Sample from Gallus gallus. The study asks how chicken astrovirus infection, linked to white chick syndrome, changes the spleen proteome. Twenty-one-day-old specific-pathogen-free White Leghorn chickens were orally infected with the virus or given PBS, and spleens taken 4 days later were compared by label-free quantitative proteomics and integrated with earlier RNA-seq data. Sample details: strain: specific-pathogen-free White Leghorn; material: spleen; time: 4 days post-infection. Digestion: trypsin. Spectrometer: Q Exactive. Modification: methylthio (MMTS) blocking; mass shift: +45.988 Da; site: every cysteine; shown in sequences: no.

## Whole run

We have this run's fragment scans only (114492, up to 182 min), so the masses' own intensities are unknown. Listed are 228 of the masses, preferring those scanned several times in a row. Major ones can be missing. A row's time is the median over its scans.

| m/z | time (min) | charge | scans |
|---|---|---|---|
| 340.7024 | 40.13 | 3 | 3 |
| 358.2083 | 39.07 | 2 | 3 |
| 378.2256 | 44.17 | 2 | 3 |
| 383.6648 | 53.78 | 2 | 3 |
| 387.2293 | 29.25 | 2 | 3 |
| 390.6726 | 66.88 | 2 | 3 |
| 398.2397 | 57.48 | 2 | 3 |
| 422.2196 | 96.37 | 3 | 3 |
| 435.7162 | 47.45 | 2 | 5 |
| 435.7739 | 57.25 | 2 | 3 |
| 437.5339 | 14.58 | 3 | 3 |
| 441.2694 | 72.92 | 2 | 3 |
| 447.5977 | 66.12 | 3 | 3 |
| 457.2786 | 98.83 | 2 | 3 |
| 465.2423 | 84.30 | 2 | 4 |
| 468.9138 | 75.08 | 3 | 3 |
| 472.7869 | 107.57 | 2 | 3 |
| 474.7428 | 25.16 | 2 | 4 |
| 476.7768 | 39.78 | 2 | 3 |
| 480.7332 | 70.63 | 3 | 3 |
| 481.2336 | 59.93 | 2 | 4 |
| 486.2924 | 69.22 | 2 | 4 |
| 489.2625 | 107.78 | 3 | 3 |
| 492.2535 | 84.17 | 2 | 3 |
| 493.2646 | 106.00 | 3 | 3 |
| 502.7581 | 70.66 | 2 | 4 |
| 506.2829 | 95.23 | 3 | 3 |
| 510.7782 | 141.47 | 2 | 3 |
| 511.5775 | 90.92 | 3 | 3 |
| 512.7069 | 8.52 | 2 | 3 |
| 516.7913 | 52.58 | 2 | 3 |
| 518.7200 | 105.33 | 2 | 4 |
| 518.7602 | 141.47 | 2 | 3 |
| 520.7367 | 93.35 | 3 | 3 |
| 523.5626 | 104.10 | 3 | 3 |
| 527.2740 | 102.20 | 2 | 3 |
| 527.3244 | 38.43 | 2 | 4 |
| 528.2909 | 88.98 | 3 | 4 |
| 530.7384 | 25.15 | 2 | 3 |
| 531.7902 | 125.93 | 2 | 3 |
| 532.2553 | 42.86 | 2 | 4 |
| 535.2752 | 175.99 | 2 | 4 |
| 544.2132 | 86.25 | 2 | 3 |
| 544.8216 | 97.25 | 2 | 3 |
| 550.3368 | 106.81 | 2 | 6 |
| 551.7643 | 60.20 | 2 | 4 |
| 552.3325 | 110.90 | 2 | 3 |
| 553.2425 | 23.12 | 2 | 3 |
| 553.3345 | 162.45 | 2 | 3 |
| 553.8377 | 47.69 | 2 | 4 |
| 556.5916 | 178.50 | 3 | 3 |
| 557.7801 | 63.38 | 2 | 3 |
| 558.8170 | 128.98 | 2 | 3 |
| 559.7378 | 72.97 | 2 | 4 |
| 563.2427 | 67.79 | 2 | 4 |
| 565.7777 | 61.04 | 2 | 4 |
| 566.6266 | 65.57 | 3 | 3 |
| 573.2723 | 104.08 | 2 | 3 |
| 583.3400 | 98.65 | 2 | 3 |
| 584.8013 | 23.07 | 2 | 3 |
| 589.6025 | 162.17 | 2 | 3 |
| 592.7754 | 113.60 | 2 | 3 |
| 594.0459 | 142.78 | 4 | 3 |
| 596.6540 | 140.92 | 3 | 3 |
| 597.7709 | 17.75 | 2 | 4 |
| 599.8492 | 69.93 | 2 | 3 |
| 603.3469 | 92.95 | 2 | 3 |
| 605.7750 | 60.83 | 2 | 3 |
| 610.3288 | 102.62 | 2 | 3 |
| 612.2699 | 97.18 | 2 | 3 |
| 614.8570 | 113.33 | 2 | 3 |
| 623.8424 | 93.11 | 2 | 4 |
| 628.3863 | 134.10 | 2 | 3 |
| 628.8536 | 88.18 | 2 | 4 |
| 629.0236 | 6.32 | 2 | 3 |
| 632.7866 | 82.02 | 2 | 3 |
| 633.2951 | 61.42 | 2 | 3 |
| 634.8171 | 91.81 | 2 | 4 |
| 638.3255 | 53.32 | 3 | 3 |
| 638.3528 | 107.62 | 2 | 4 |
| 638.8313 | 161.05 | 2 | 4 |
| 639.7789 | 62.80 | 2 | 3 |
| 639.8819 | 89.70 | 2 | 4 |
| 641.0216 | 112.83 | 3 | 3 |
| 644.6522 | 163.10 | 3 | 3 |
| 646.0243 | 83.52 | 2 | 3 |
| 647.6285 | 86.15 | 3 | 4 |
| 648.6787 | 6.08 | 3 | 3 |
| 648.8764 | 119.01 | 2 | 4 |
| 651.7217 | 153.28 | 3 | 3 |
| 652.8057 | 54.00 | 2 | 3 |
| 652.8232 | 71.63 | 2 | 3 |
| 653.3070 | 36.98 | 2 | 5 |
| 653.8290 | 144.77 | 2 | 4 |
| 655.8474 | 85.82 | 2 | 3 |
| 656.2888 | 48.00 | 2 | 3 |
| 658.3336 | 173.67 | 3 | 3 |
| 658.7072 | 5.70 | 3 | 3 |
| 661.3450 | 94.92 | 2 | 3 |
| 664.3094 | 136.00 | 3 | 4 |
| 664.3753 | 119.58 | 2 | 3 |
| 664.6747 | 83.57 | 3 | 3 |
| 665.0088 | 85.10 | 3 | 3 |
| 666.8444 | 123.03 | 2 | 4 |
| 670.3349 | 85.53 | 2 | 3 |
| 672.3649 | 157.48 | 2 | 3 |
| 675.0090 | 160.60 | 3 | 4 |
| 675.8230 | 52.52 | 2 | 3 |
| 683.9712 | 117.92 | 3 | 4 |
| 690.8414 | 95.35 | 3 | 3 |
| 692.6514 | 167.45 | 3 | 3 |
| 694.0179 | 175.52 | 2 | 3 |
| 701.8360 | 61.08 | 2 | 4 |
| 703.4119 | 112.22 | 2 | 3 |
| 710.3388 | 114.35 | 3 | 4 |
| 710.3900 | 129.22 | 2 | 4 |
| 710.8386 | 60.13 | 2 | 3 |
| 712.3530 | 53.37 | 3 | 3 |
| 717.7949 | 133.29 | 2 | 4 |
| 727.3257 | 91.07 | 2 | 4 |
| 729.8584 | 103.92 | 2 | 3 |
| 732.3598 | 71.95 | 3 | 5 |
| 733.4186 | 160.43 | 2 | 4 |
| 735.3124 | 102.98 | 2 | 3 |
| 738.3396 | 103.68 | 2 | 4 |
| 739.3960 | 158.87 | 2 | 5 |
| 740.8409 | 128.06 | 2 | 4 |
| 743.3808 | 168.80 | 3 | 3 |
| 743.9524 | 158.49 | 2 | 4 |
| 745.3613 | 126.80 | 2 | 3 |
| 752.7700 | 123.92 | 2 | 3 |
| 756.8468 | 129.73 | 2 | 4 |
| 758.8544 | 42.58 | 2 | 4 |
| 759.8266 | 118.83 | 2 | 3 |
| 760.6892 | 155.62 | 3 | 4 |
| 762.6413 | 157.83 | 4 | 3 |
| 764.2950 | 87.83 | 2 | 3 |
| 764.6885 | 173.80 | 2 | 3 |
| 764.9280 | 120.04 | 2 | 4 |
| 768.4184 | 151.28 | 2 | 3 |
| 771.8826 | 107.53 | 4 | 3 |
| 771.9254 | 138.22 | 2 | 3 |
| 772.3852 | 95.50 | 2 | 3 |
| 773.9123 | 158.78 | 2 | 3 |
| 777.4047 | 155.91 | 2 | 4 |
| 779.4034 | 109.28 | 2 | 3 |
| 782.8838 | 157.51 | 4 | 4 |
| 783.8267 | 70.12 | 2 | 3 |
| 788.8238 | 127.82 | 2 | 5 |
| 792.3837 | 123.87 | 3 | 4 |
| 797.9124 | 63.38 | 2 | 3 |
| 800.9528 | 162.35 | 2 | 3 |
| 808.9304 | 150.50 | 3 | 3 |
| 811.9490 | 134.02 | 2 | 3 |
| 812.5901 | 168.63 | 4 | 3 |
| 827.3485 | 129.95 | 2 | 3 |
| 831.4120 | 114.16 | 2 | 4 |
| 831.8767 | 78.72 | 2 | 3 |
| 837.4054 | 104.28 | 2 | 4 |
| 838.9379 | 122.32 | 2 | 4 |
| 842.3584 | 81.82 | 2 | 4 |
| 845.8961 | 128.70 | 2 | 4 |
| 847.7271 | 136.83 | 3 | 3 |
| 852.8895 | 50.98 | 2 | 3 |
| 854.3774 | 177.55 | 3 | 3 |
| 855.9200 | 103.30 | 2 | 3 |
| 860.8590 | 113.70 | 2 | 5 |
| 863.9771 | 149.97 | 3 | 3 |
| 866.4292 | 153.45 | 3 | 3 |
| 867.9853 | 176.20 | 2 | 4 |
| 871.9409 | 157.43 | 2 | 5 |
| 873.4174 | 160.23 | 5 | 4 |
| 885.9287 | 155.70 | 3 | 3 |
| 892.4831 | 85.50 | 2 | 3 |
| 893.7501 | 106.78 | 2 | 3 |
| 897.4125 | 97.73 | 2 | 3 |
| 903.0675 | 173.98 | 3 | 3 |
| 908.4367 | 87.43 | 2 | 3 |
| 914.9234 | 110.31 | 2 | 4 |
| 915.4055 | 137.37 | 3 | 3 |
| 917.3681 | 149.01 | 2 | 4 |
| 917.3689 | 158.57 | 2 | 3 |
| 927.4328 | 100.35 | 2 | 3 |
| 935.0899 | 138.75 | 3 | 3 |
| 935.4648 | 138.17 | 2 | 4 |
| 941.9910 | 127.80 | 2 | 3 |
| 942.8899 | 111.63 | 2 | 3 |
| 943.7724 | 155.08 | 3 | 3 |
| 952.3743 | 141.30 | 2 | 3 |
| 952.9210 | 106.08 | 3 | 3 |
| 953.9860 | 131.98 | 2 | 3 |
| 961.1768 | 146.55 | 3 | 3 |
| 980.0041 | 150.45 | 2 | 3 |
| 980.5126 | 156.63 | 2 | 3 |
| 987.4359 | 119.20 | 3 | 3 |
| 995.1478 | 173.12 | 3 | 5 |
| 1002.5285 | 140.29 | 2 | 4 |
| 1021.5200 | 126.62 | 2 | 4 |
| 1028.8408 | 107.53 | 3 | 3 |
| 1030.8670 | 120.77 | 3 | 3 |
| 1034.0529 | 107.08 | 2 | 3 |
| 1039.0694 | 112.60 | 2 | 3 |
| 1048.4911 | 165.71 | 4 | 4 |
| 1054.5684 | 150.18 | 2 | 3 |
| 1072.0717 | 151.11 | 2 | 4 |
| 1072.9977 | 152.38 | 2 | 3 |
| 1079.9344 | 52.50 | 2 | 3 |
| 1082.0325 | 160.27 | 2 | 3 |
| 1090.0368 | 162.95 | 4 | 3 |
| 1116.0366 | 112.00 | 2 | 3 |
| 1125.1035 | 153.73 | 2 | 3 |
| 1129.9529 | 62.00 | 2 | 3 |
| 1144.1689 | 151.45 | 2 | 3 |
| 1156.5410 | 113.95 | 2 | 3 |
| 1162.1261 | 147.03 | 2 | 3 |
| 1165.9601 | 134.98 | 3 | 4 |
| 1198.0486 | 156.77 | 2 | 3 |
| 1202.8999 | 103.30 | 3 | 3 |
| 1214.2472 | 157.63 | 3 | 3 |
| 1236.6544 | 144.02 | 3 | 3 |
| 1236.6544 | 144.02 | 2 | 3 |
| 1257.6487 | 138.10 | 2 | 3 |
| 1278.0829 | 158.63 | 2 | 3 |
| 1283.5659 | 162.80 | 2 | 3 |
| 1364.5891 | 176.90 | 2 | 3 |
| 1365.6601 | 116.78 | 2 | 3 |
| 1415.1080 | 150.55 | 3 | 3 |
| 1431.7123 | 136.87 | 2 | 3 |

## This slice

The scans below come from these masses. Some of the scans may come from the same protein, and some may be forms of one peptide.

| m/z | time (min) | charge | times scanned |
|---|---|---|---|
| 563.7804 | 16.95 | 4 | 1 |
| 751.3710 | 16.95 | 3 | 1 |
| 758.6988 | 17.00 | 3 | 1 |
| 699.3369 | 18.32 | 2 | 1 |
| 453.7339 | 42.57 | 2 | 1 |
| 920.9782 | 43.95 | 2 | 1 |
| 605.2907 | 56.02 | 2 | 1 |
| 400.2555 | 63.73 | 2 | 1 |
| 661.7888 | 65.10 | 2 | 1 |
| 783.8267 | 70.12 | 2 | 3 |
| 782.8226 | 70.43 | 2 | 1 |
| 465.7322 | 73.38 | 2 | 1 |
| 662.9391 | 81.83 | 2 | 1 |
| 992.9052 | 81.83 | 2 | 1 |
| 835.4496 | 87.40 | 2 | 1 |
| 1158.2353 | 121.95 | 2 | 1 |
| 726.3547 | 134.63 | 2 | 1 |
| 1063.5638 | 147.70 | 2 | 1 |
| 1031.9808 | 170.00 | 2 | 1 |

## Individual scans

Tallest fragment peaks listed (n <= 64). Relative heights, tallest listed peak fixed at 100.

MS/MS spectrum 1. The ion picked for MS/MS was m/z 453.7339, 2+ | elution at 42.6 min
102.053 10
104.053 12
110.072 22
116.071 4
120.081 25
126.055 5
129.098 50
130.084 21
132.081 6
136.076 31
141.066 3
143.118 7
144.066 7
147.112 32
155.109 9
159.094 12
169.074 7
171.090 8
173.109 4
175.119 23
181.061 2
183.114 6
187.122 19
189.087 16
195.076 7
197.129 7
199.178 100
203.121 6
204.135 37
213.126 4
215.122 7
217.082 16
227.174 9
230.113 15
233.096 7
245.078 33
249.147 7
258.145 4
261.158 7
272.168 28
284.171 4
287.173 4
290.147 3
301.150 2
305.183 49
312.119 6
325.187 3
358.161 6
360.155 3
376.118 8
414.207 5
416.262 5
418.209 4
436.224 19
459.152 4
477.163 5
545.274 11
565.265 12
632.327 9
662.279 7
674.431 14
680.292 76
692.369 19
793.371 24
Candidate sequences:
1. LIDEMTGK, probability 99%
Source protein: Protein XRP2 (RP2, Q5ZHN4)
Peak identities: 147.112 = y1, 204.135 = y2, 305.183 = y3, 436.224 = y4, 565.265 = y5, 680.292 = y6, 793.371 = y7, 227.174 = b2, 130.084 = y1-NH3, 287.173 = y3-H2O, 418.209 = y4-H2O, 662.279 = y6-H2O, 199.178 = a2, 217.082 = int. DE-CO, 233.096 = int. MT, 245.078 = int. DE, 358.161 = int. IDE, 376.118 = int. DEM, 477.163 = int. DEMT, 104.053 = immonium M

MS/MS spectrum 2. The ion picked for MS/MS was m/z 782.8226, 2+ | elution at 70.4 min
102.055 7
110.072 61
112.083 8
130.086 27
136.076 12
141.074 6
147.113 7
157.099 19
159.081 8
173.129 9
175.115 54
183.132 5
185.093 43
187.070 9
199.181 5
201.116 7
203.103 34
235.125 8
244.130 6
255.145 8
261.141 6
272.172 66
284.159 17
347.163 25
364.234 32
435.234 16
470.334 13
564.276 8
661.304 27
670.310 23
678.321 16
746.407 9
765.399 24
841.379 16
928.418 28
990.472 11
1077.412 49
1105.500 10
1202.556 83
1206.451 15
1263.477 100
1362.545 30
Candidate sequences:
1. TTVGECSYNEYPR, probability 99%
Source protein: Integrin subunit alpha 4 (ITGA4, A0A1D5PKL9)
Peak identities: 272.172 = y2, 435.234 = y3, 564.276 = y4, 678.321 = y5, 841.379 = y6, 928.418 = y7, 1077.412 = y8, 1206.451 = y9, 1263.477 = y10, 1362.545 = y11, 203.103 = b2, 255.145 = y2-NH3, 185.093 = b2-H2O, 284.159 = b3-H2O, 157.099 = int. VG, 187.070 = int. GE, 102.055 = immonium E, 136.076 = immonium Y
Likely also present: LIHPDEDISLEER (2+), giving 364.234 = b3, 746.407 = y6, 990.472 = y8, 1105.500 = y9, 1202.556 = y10

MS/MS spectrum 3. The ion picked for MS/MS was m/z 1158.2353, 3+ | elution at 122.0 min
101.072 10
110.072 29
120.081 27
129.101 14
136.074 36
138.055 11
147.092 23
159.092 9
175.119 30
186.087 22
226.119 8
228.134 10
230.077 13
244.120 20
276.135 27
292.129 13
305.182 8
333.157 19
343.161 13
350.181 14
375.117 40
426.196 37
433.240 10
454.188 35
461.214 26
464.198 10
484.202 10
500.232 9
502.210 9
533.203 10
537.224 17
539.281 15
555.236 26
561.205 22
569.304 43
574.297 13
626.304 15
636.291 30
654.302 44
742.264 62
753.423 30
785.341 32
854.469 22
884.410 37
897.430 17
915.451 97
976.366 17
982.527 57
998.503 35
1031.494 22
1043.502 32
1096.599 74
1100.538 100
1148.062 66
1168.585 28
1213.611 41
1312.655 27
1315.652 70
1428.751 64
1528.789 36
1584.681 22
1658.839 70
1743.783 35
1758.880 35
Candidate sequences:
1. FGSYLGYSVGAGHFLTPSSTEVIGGAPQQEQTGK selected as M+2, probability 60%
Source protein: Integrin subunit alpha 4 (ITGA4, A0A1D5PKL9), if the peptide is right
Peak identities: 305.182 = y3, 433.240 = y4, 915.451 = y8, 1043.502 = y10, 1100.538 = y11, 1213.611 = y12, 292.129 = b3, 1031.494 = b10, 129.101 = y1-H2O, 897.430 = y8-H2O, 1148.062 = y22-NH3++, 186.087 = int. GAG, 226.119 = int. GAP, 228.134 = int. VGA, 101.072 = immonium Q, 110.072 = immonium H, 120.081 = immonium F, 136.074 = immonium Y

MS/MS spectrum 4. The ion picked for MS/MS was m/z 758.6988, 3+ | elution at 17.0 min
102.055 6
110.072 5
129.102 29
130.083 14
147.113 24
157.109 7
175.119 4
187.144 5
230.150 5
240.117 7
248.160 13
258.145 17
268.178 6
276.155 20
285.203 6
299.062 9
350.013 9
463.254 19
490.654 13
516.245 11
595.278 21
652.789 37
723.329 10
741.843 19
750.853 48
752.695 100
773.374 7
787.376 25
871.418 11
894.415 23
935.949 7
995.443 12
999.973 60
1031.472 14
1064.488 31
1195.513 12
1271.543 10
Candidate sequences:
1. RKPAQGGQQQGASQEPAAGEEK with a sodium ion in place of a proton (+21.982 Da); the site is not settled, probability 40%
Source protein: Protein XRP2 (RP2, Q5ZHN4), if the peptide is right
Peak identities: 147.113 = y1, 276.155 = y2, 1195.513 = y12, 995.443 = y20++, 285.203 = b2, 787.376 = b15++, 871.418 = b17++, 999.973 = b20++, 1064.488 = b21++, 129.102 = y1-H2O, 258.145 = y2-H2O, 268.178 = b2-NH3, 752.695 = precursor-H2O+++, 102.055 = immonium E

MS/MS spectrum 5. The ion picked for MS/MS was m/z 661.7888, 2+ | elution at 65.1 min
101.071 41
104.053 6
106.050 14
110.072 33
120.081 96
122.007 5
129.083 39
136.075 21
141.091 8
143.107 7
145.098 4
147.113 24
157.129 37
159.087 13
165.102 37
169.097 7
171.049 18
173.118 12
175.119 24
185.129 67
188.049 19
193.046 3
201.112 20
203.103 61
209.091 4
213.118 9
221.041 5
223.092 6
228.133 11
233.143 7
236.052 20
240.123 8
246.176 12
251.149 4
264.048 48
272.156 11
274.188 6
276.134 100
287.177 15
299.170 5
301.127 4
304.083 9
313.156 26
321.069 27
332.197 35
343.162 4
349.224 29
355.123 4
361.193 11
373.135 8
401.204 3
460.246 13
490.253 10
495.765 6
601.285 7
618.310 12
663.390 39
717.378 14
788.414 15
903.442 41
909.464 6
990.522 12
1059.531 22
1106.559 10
Candidate sequences:
1. NCGVDAVQEDVK, probability 99%
Source protein: Capping protein regulator and myosin 1 linker 1 (CARMIL1, A0A1D5PTP4)
Peak identities: 147.113 = y1, 490.253 = y4, 618.310 = y5, 717.378 = y6, 788.414 = y7, 903.442 = y8, 1059.531 = y10, 264.048 = b2, 321.069 = b3, 601.285 = y5-NH3, 236.052 = a2, 101.071 = immonium Q

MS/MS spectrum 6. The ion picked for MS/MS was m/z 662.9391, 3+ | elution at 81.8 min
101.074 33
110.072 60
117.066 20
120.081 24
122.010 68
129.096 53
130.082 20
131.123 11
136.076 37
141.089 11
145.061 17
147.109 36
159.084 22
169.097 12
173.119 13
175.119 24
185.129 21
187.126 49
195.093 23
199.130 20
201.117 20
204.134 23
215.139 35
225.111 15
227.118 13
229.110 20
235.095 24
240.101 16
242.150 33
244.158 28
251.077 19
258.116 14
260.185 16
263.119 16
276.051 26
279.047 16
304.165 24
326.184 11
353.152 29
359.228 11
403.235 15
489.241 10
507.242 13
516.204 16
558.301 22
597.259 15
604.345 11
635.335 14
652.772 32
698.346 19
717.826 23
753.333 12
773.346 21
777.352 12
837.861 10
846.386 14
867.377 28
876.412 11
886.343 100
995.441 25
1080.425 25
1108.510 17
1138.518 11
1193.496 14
Candidate sequences:
1. GSCEQLQLGHPSGEYCGK selected as M+2, probability 90%
Source protein: Integrin subunit alpha 4 (ITGA4, A0A1D5PKL9)
Peak identities: 204.134 = y2, 886.343 = y8, 1080.425 = y10, 1193.496 = y11, 597.259 = y11++, 717.826 = y13++, 846.386 = y15++, 145.061 = b2, 652.772 = y12-NH3++, 773.346 = y14-NH3++, 837.861 = y15-NH3++, 276.051 = b3-H2O, 117.066 = a2, 110.072 = immonium H, 136.076 = immonium Y

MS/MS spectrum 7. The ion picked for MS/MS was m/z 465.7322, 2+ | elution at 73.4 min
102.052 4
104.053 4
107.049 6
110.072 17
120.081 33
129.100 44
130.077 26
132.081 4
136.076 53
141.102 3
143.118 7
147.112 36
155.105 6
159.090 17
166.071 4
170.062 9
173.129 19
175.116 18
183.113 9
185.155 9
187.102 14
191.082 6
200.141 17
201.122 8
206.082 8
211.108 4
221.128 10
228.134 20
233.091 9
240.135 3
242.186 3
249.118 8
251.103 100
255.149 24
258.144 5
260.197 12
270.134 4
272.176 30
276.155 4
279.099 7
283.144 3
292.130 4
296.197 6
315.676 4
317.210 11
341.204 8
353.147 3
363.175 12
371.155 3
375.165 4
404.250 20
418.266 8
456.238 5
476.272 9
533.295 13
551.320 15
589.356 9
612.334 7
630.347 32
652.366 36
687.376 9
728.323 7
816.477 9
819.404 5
Candidate sequences:
1. DYTFSGLK, probability 98%
Source protein: Protein XRP2 (RP2, Q5ZHN4)
Peak identities: 147.112 = y1, 260.197 = y2, 404.250 = y4, 551.320 = y5, 652.366 = y6, 279.099 = b2, 242.186 = y2-H2O, 251.103 = a2, 240.135 = int. SGL-H2O, 258.144 = int. SGL, 292.130 = int. FSG, 120.081 = immonium F, 136.076 = immonium Y

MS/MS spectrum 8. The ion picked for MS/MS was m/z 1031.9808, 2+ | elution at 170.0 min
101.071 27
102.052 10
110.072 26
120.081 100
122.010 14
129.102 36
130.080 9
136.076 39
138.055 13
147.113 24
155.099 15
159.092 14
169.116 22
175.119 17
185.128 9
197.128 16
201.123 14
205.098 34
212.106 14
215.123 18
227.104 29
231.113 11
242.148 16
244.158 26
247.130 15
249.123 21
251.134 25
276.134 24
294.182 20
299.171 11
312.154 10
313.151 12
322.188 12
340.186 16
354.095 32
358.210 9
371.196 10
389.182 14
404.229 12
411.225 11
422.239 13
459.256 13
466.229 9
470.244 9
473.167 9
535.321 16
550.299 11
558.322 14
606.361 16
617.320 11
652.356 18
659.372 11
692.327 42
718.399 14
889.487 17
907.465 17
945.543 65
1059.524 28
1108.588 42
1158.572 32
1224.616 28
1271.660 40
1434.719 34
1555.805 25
Candidate sequences:
1. FGCFQYYYPELALQFK, probability 99%
Source protein: Protein XRP2 (RP2, Q5ZHN4)
Peak identities: 147.113 = y1, 294.182 = y2, 422.239 = y3, 535.321 = y4, 606.361 = y5, 945.543 = y8, 1108.588 = y9, 1271.660 = y10, 1434.719 = y11, 205.098 = b2, 354.095 = b3, 129.102 = y1-H2O, 404.229 = y3-H2O, 340.186 = int. PEL, 411.225 = int. PELA, 101.071 = immonium Q, 120.081 = immonium F, 136.076 = immonium Y

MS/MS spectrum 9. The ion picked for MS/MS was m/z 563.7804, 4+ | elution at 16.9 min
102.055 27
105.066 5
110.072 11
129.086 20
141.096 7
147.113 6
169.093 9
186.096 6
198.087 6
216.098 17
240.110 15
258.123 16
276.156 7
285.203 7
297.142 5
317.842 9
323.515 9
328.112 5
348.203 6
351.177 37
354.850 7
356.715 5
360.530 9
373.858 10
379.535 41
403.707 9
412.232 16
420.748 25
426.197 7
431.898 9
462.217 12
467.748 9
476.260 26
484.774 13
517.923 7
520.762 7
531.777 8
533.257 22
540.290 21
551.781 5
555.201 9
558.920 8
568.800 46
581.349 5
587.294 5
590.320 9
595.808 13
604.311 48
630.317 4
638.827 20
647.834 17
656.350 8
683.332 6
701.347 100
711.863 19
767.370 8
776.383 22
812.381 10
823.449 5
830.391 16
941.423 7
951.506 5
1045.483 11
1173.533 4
Candidate sequences:
1. RKPAQGGQQQGASQEPAAGEEK, probability 99%
Source protein: Protein XRP2 (RP2, Q5ZHN4)
Peak identities: 147.113 = y1, 276.156 = y2, 462.217 = y4, 533.257 = y5, 701.347 = y7, 351.177 = y7++, 830.391 = y8, 1045.483 = y10, 1173.533 = y12, 285.203 = b2, 581.349 = b5, 348.203 = b7++, 823.449 = b8, 412.232 = b8++, 951.506 = b9, 476.260 = b9++, 317.842 = b9+++, 540.290 = b10++, 360.530 = b10+++, 568.800 = b11++, 379.535 = b11+++, 604.311 = b12++, 647.834 = b13++, 711.863 = b14++, 776.383 = b15++, 517.923 = b15+++, 258.123 = y5-H2O++, 683.332 = y7-H2O, 812.381 = y8-H2O, 941.423 = y9-NH3, 467.748 = b9-NH3++, 531.777 = b10-NH3++, 595.808 = b12-NH3++, 638.827 = b13-H2O++, 767.370 = b15-H2O++, 198.087 = int. SQ-H2O, 216.098 = int. SQ, 426.197 = int. QEPA, 102.055 = immonium E

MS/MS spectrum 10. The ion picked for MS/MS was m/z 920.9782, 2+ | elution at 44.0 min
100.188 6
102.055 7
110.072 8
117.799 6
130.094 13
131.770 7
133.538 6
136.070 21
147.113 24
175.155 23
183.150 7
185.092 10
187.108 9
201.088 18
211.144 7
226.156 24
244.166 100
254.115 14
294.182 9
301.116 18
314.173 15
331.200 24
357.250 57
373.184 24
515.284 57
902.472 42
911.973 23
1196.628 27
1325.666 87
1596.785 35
Candidate sequences:
1. SERPQTVVVAEEPSSPK selected as M+1, probability 90%
Source protein: Capping protein regulator and myosin 1 linker 1 (CARMIL1, A0A1D5PTP4)
Peak identities: 147.113 = y1, 244.166 = y2, 331.200 = y3, 515.284 = y5, 373.184 = b3, 1196.628 = b11, 1325.666 = b12, 1596.785 = b15, 226.156 = y2-H2O, 314.173 = y3-NH3, 911.973 = precursor-NH3++, 185.092 = int. PS, 201.088 = int. AE, 102.055 = immonium E

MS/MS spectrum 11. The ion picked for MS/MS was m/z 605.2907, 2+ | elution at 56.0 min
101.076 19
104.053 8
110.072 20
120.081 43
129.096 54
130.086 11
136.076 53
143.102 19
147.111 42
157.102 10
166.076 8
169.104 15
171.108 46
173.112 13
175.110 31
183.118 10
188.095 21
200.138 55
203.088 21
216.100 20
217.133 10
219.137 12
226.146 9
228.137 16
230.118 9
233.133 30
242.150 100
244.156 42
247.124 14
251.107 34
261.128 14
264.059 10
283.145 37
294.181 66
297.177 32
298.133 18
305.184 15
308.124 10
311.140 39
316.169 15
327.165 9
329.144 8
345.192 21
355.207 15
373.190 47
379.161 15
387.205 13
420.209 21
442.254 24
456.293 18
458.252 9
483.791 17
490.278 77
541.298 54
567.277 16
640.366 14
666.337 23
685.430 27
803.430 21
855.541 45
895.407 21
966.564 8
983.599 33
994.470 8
Candidate sequences:
1. NTVNDVFN[Deamidated]GTK, probability 90%
Source protein: Protein XRP2 (RP2, Q5ZHN4)
Peak identities: 147.111 = y1, 305.184 = y3, 420.209 = y4, 567.277 = y5, 666.337 = y6, 895.407 = y8, 994.470 = y9, 216.100 = b2, 130.086 = y1-NH3, 298.133 = b3-NH3, 120.081 = immonium F

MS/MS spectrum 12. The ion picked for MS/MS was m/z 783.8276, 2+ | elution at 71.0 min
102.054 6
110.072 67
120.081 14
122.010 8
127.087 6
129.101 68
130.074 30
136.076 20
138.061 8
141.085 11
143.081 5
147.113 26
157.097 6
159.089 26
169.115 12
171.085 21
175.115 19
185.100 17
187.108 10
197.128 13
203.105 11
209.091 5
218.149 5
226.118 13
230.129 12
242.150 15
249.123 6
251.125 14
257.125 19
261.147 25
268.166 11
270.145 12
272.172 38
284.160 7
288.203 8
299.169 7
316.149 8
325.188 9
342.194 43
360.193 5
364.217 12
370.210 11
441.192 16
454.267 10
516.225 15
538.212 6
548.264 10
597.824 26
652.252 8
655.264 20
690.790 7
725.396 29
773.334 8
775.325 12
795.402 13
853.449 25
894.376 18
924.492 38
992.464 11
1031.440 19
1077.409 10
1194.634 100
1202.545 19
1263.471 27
Candidate sequences:
1. TTVGECSYNEYPR selected as M+2, probability 65%
Source protein: Integrin subunit alpha 4 (ITGA4, A0A1D5PKL9), if the peptide is right
Peak identities: 272.172 = y2, 1077.409 = y8, 1263.471 = y10, 203.105 = b2, 284.160 = b3-H2O, 102.054 = immonium E, 136.076 = immonium Y

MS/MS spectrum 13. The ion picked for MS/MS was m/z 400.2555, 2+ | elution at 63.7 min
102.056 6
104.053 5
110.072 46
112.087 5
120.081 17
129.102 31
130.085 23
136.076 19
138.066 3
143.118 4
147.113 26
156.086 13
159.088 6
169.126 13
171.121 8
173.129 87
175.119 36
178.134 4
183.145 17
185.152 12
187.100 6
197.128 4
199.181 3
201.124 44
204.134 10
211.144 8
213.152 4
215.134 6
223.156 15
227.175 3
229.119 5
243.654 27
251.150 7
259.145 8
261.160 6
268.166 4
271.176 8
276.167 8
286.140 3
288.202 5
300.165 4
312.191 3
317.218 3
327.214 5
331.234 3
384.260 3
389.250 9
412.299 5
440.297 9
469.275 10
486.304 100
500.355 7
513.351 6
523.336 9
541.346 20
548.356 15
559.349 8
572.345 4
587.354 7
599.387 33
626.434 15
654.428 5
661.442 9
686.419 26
Candidate sequences:
1. SIIPITR, probability 80%
Source protein: Protein XRP2 (RP2, Q5ZHN4), if the peptide is right
Peak identities: 175.119 = y1, 276.167 = y2, 389.250 = y3, 486.304 = y4, 243.654 = y4++, 599.387 = y5, 201.124 = b2, 469.275 = y4-NH3, 173.129 = a2, 199.181 = int. II-CO, 211.144 = int. IP, 227.175 = int. II, 312.191 = int. PIT, 112.087 = immonium R-NH3

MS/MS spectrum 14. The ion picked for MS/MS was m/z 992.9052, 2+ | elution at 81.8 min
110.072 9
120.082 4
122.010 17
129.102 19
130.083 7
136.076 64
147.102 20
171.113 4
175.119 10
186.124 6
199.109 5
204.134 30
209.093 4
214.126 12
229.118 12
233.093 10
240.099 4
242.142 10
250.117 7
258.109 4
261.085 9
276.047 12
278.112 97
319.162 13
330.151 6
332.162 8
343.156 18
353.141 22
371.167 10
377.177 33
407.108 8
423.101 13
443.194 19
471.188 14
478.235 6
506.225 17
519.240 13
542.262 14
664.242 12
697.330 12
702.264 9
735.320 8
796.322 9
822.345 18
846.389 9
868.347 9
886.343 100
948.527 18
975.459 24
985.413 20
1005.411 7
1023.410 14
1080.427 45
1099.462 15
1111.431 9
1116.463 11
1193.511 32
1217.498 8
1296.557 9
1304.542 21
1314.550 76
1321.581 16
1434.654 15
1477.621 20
Candidate sequences:
1. GSCEQLQLGHPSGEYCGK, probability 99%
Source protein: Integrin subunit alpha 4 (ITGA4, A0A1D5PKL9)
Peak identities: 204.134 = y2, 702.264 = y6, 886.343 = y8, 1023.410 = y9, 1080.427 = y10, 1193.511 = y11, 1321.581 = y12, 1434.654 = y13, 846.389 = y15++, 423.101 = b4, 664.242 = b6, 1099.462 = b10, 735.320 = b14++, 129.102 = y1-H2O, 186.124 = y2-H2O, 868.347 = y8-H2O, 1005.411 = y9-H2O, 1304.542 = y12-NH3, 276.047 = b3-H2O, 407.108 = int. CEQ, 110.072 = immonium H, 136.076 = immonium Y

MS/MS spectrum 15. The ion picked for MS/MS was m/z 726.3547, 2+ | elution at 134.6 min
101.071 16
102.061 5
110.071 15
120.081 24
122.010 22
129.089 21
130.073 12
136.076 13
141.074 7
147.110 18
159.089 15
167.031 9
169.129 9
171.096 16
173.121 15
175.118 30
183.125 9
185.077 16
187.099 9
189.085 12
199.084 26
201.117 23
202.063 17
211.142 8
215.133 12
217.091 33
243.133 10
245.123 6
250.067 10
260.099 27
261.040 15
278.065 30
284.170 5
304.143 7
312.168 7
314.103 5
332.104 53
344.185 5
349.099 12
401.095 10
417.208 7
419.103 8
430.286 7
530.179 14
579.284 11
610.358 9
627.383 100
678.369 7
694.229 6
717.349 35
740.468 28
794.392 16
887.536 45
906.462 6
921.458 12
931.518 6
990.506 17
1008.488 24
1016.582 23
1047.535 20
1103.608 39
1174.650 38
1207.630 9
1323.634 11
Candidate sequences:
1. QCASEFIPLLER, probability 99%
Source protein: Protein XRP2 (RP2, Q5ZHN4)
Peak identities: 175.118 = y1, 627.383 = y5, 740.468 = y6, 887.536 = y7, 1016.582 = y8, 1103.608 = y9, 1174.650 = y10, 1323.634 = y11, 278.065 = b2, 349.099 = b3, 610.358 = y5-NH3, 261.040 = b2-NH3, 419.103 = b4-NH3, 694.229 = b6-H2O, 101.071 = a1, 250.067 = a2, 717.349 = precursor-H2O++, 211.142 = int. IP, 243.133 = int. LE, 120.081 = immonium F

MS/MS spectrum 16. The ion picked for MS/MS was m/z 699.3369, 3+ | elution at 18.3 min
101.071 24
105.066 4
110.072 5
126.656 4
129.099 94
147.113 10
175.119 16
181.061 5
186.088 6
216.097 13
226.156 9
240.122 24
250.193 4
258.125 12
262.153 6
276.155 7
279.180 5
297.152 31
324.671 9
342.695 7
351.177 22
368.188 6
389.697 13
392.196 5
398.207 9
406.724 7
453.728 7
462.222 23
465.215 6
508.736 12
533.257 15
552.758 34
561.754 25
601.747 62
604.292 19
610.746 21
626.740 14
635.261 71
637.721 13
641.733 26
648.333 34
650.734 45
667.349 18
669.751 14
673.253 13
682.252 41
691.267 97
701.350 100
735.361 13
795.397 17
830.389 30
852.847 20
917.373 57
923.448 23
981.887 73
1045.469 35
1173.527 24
Relative to scan 9, the neutral mass is about 156.10 Da lighter. The peaks in common include that scan's y2, y4, y5, y7, y7++, y8, y10 and y12. Shifted by that mass, divided by the ion's charge: that scan's b8 to 667.349 (b7 here), b9 to 795.397 (b8 here), b9++ to 398.207 (b8++ here).
Candidate sequences:
1. KPAQGGQQQGASQEPAAGEEK, probability 99%
Source protein: Protein XRP2 (RP2, Q5ZHN4)
Peak identities: 147.113 = y1, 276.155 = y2, 462.222 = y4, 533.257 = y5, 604.292 = y6, 701.350 = y7, 351.177 = y7++, 830.389 = y8, 1045.469 = y10, 1173.527 = y12, 226.156 = b2, 667.349 = b7, 795.397 = b8, 398.207 = b8++, 258.125 = y5-H2O++, 105.066 = b2-NH3++, 279.180 = b3-H2O, 389.697 = b8-NH3++, 453.728 = b9-NH3++, 216.097 = int. GAS, 101.071 = immonium Q

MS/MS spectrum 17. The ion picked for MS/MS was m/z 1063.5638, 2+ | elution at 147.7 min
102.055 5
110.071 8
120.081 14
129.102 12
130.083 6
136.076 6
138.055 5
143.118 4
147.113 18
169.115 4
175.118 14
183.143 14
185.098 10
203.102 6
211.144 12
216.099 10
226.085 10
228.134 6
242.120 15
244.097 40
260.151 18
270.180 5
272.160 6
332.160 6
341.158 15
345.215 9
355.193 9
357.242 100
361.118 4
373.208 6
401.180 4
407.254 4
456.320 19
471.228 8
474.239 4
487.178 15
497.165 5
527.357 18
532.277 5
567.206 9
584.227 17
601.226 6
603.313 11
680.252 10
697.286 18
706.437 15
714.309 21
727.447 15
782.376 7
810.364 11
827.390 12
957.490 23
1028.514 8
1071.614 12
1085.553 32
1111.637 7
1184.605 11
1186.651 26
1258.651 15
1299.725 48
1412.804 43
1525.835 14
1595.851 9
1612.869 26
Candidate sequences:
1. NENENLLLDNMVTVAVPLK, probability 99%
Source protein: Integrin subunit alpha 4 (ITGA4, A0A1D5PKL9)
Peak identities: 147.113 = y1, 456.320 = y4, 527.357 = y5, 1071.614 = y10, 1186.651 = y11, 1299.725 = y12, 1412.804 = y13, 244.097 = b2, 487.178 = b4, 601.226 = b5, 714.309 = b6, 827.390 = b7, 129.102 = y1-H2O, 226.085 = b2-H2O, 697.286 = b6-NH3, 810.364 = b7-NH3, 216.099 = a2, 270.180 = int. VAV, 272.160 = int. TVA, 361.118 = int. DNM, 102.055 = immonium E

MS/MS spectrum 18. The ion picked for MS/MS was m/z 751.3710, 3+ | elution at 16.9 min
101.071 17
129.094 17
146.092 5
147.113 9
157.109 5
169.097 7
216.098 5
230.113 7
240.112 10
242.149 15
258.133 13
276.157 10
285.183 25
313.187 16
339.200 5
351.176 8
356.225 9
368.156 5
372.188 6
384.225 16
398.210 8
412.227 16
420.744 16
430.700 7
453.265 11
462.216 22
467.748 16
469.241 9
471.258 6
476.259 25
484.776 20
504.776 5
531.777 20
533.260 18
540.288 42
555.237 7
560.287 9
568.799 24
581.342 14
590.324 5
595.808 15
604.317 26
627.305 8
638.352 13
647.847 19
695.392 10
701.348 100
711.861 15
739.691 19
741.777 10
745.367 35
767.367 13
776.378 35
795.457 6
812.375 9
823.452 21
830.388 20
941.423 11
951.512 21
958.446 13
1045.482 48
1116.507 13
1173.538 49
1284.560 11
Same neutral mass as scan 9, in a different charge state and at about the same time. The peaks in common include scan 9's y2, y4, y5, y7, y7++, y8, y10 and y12.
Candidate sequences:
1. RKPAQGGQQQGASQEPAAGEEK, probability 99%
Source protein: Protein XRP2 (RP2, Q5ZHN4)
Peak identities: 147.113 = y1, 276.157 = y2, 462.216 = y4, 533.260 = y5, 701.348 = y7, 351.176 = y7++, 830.388 = y8, 958.446 = y9, 1045.482 = y10, 1116.507 = y11, 1173.538 = y12, 695.392 = b7, 823.452 = b8, 412.227 = b8++, 951.512 = b9, 476.259 = b9++, 540.288 = b10++, 568.799 = b11++, 604.317 = b12++, 711.861 = b14++, 776.378 = b15++, 812.375 = y8-H2O, 941.423 = y9-NH3, 1284.560 = y13-NH3, 339.200 = b7-H2O++, 467.748 = b9-NH3++, 531.777 = b10-NH3++, 560.287 = b11-NH3++, 595.808 = b12-NH3++, 795.457 = a8, 745.367 = precursor-H2O+++, 169.097 = int. PA, 216.098 = int. SQ, 555.237 = int. PAAGEE, 101.071 = immonium Q

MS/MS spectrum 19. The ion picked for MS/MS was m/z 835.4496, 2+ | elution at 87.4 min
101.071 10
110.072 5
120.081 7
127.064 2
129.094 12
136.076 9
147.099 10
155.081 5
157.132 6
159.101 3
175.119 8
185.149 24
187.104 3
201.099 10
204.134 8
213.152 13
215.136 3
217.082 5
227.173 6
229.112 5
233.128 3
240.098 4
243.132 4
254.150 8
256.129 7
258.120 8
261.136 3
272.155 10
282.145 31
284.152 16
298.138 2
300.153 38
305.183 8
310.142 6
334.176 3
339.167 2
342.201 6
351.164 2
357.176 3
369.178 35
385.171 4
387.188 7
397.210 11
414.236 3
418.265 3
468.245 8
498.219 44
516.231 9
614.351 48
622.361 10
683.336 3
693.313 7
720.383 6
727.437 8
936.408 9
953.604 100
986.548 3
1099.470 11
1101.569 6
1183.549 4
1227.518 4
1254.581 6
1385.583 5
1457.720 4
Candidate sequences:
1. VLEQVDQHVGFLTGK, probability 90%
Source protein: bis(5'-adenosyl)-triphosphatase (ENPP4, A0A8V0Y1B6)
Peak identities: 204.134 = y2, 305.183 = y3, 418.265 = y4, 622.361 = y6, 986.548 = y9, 1101.569 = y10, 1457.720 = y13, 342.201 = b3, 187.104 = y2-NH3, 101.071 = immonium Q, 110.072 = immonium H, 120.081 = immonium F

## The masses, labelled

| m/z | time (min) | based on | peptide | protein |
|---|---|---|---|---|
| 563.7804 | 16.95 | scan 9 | RKPAQGGQQQGASQEPAAGEEK | RP2 |
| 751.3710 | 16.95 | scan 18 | RKPAQGGQQQGASQEPAAGEEK | RP2 |
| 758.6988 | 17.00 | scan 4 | RKPAQGGQQQGASQEPAAGEEK with a sodium ion in place of a proton (+21.982 Da) (unlocalised) (only a guess) | RP2, if the peptide is right |
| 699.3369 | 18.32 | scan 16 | KPAQGGQQQGASQEPAAGEEK | RP2 |
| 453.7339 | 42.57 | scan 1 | LIDEMTGK | RP2 |
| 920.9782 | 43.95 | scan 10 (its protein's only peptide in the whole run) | SERPQTVVVAEEPSSPK selected as M+1 | CARMIL1 (rests on one peptide) |
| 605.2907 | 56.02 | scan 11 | NTVNDVFN[Deamidated]GTK | RP2 |
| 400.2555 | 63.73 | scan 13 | SIIPITR (uncertain) | RP2, if the peptide is right |
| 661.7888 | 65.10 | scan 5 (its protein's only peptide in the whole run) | NCGVDAVQEDVK | CARMIL1 (rests on one peptide) |
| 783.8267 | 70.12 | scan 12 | TTVGECSYNEYPR selected as M+2 (uncertain) | ITGA4, if the peptide is right |
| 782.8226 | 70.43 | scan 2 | TTVGECSYNEYPR | ITGA4 |
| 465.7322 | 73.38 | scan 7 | DYTFSGLK | RP2 |
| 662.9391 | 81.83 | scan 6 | GSCEQLQLGHPSGEYCGK selected as M+2 | ITGA4 |
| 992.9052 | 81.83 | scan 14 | GSCEQLQLGHPSGEYCGK | ITGA4 |
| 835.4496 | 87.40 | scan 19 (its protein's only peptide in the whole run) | VLEQVDQHVGFLTGK | ENPP4 (rests on one peptide) |
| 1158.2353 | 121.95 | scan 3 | FGSYLGYSVGAGHFLTPSSTEVIGGAPQQEQTGK selected as M+2 (uncertain) | ITGA4, if the peptide is right |
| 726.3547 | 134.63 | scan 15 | QCASEFIPLLER | RP2 |
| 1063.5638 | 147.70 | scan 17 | NENENLLLDNMVTVAVPLK | ITGA4 |
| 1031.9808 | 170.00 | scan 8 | FGCFQYYYPELALQFK | RP2 |

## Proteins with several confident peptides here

- Scans 1, 7, 8, 9, 11, 15, 16 and 18: 7 peptides of Protein XRP2 (RP2, Q5ZHN4). These scans cover residues 9-30, 46-53, 152-167, 260-267, 290-301 and 320-330 of its 357 residues. Scans 4 and 13 may belong here too.
- Scans 2, 6, 14 and 17: 3 peptides of Integrin subunit alpha 4 (ITGA4, A0A1D5PKL9). These scans cover residues 92-109, 745-763 and 839-851 of its 1021 residues. Scans 3 and 12 may belong here too.
- Scans 5 and 10: 2 peptides of Capping protein regulator and myosin 1 linker 1 (CARMIL1, A0A1D5PTP4). These scans cover residues 707-718 and 1078-1094 of its 1425 residues.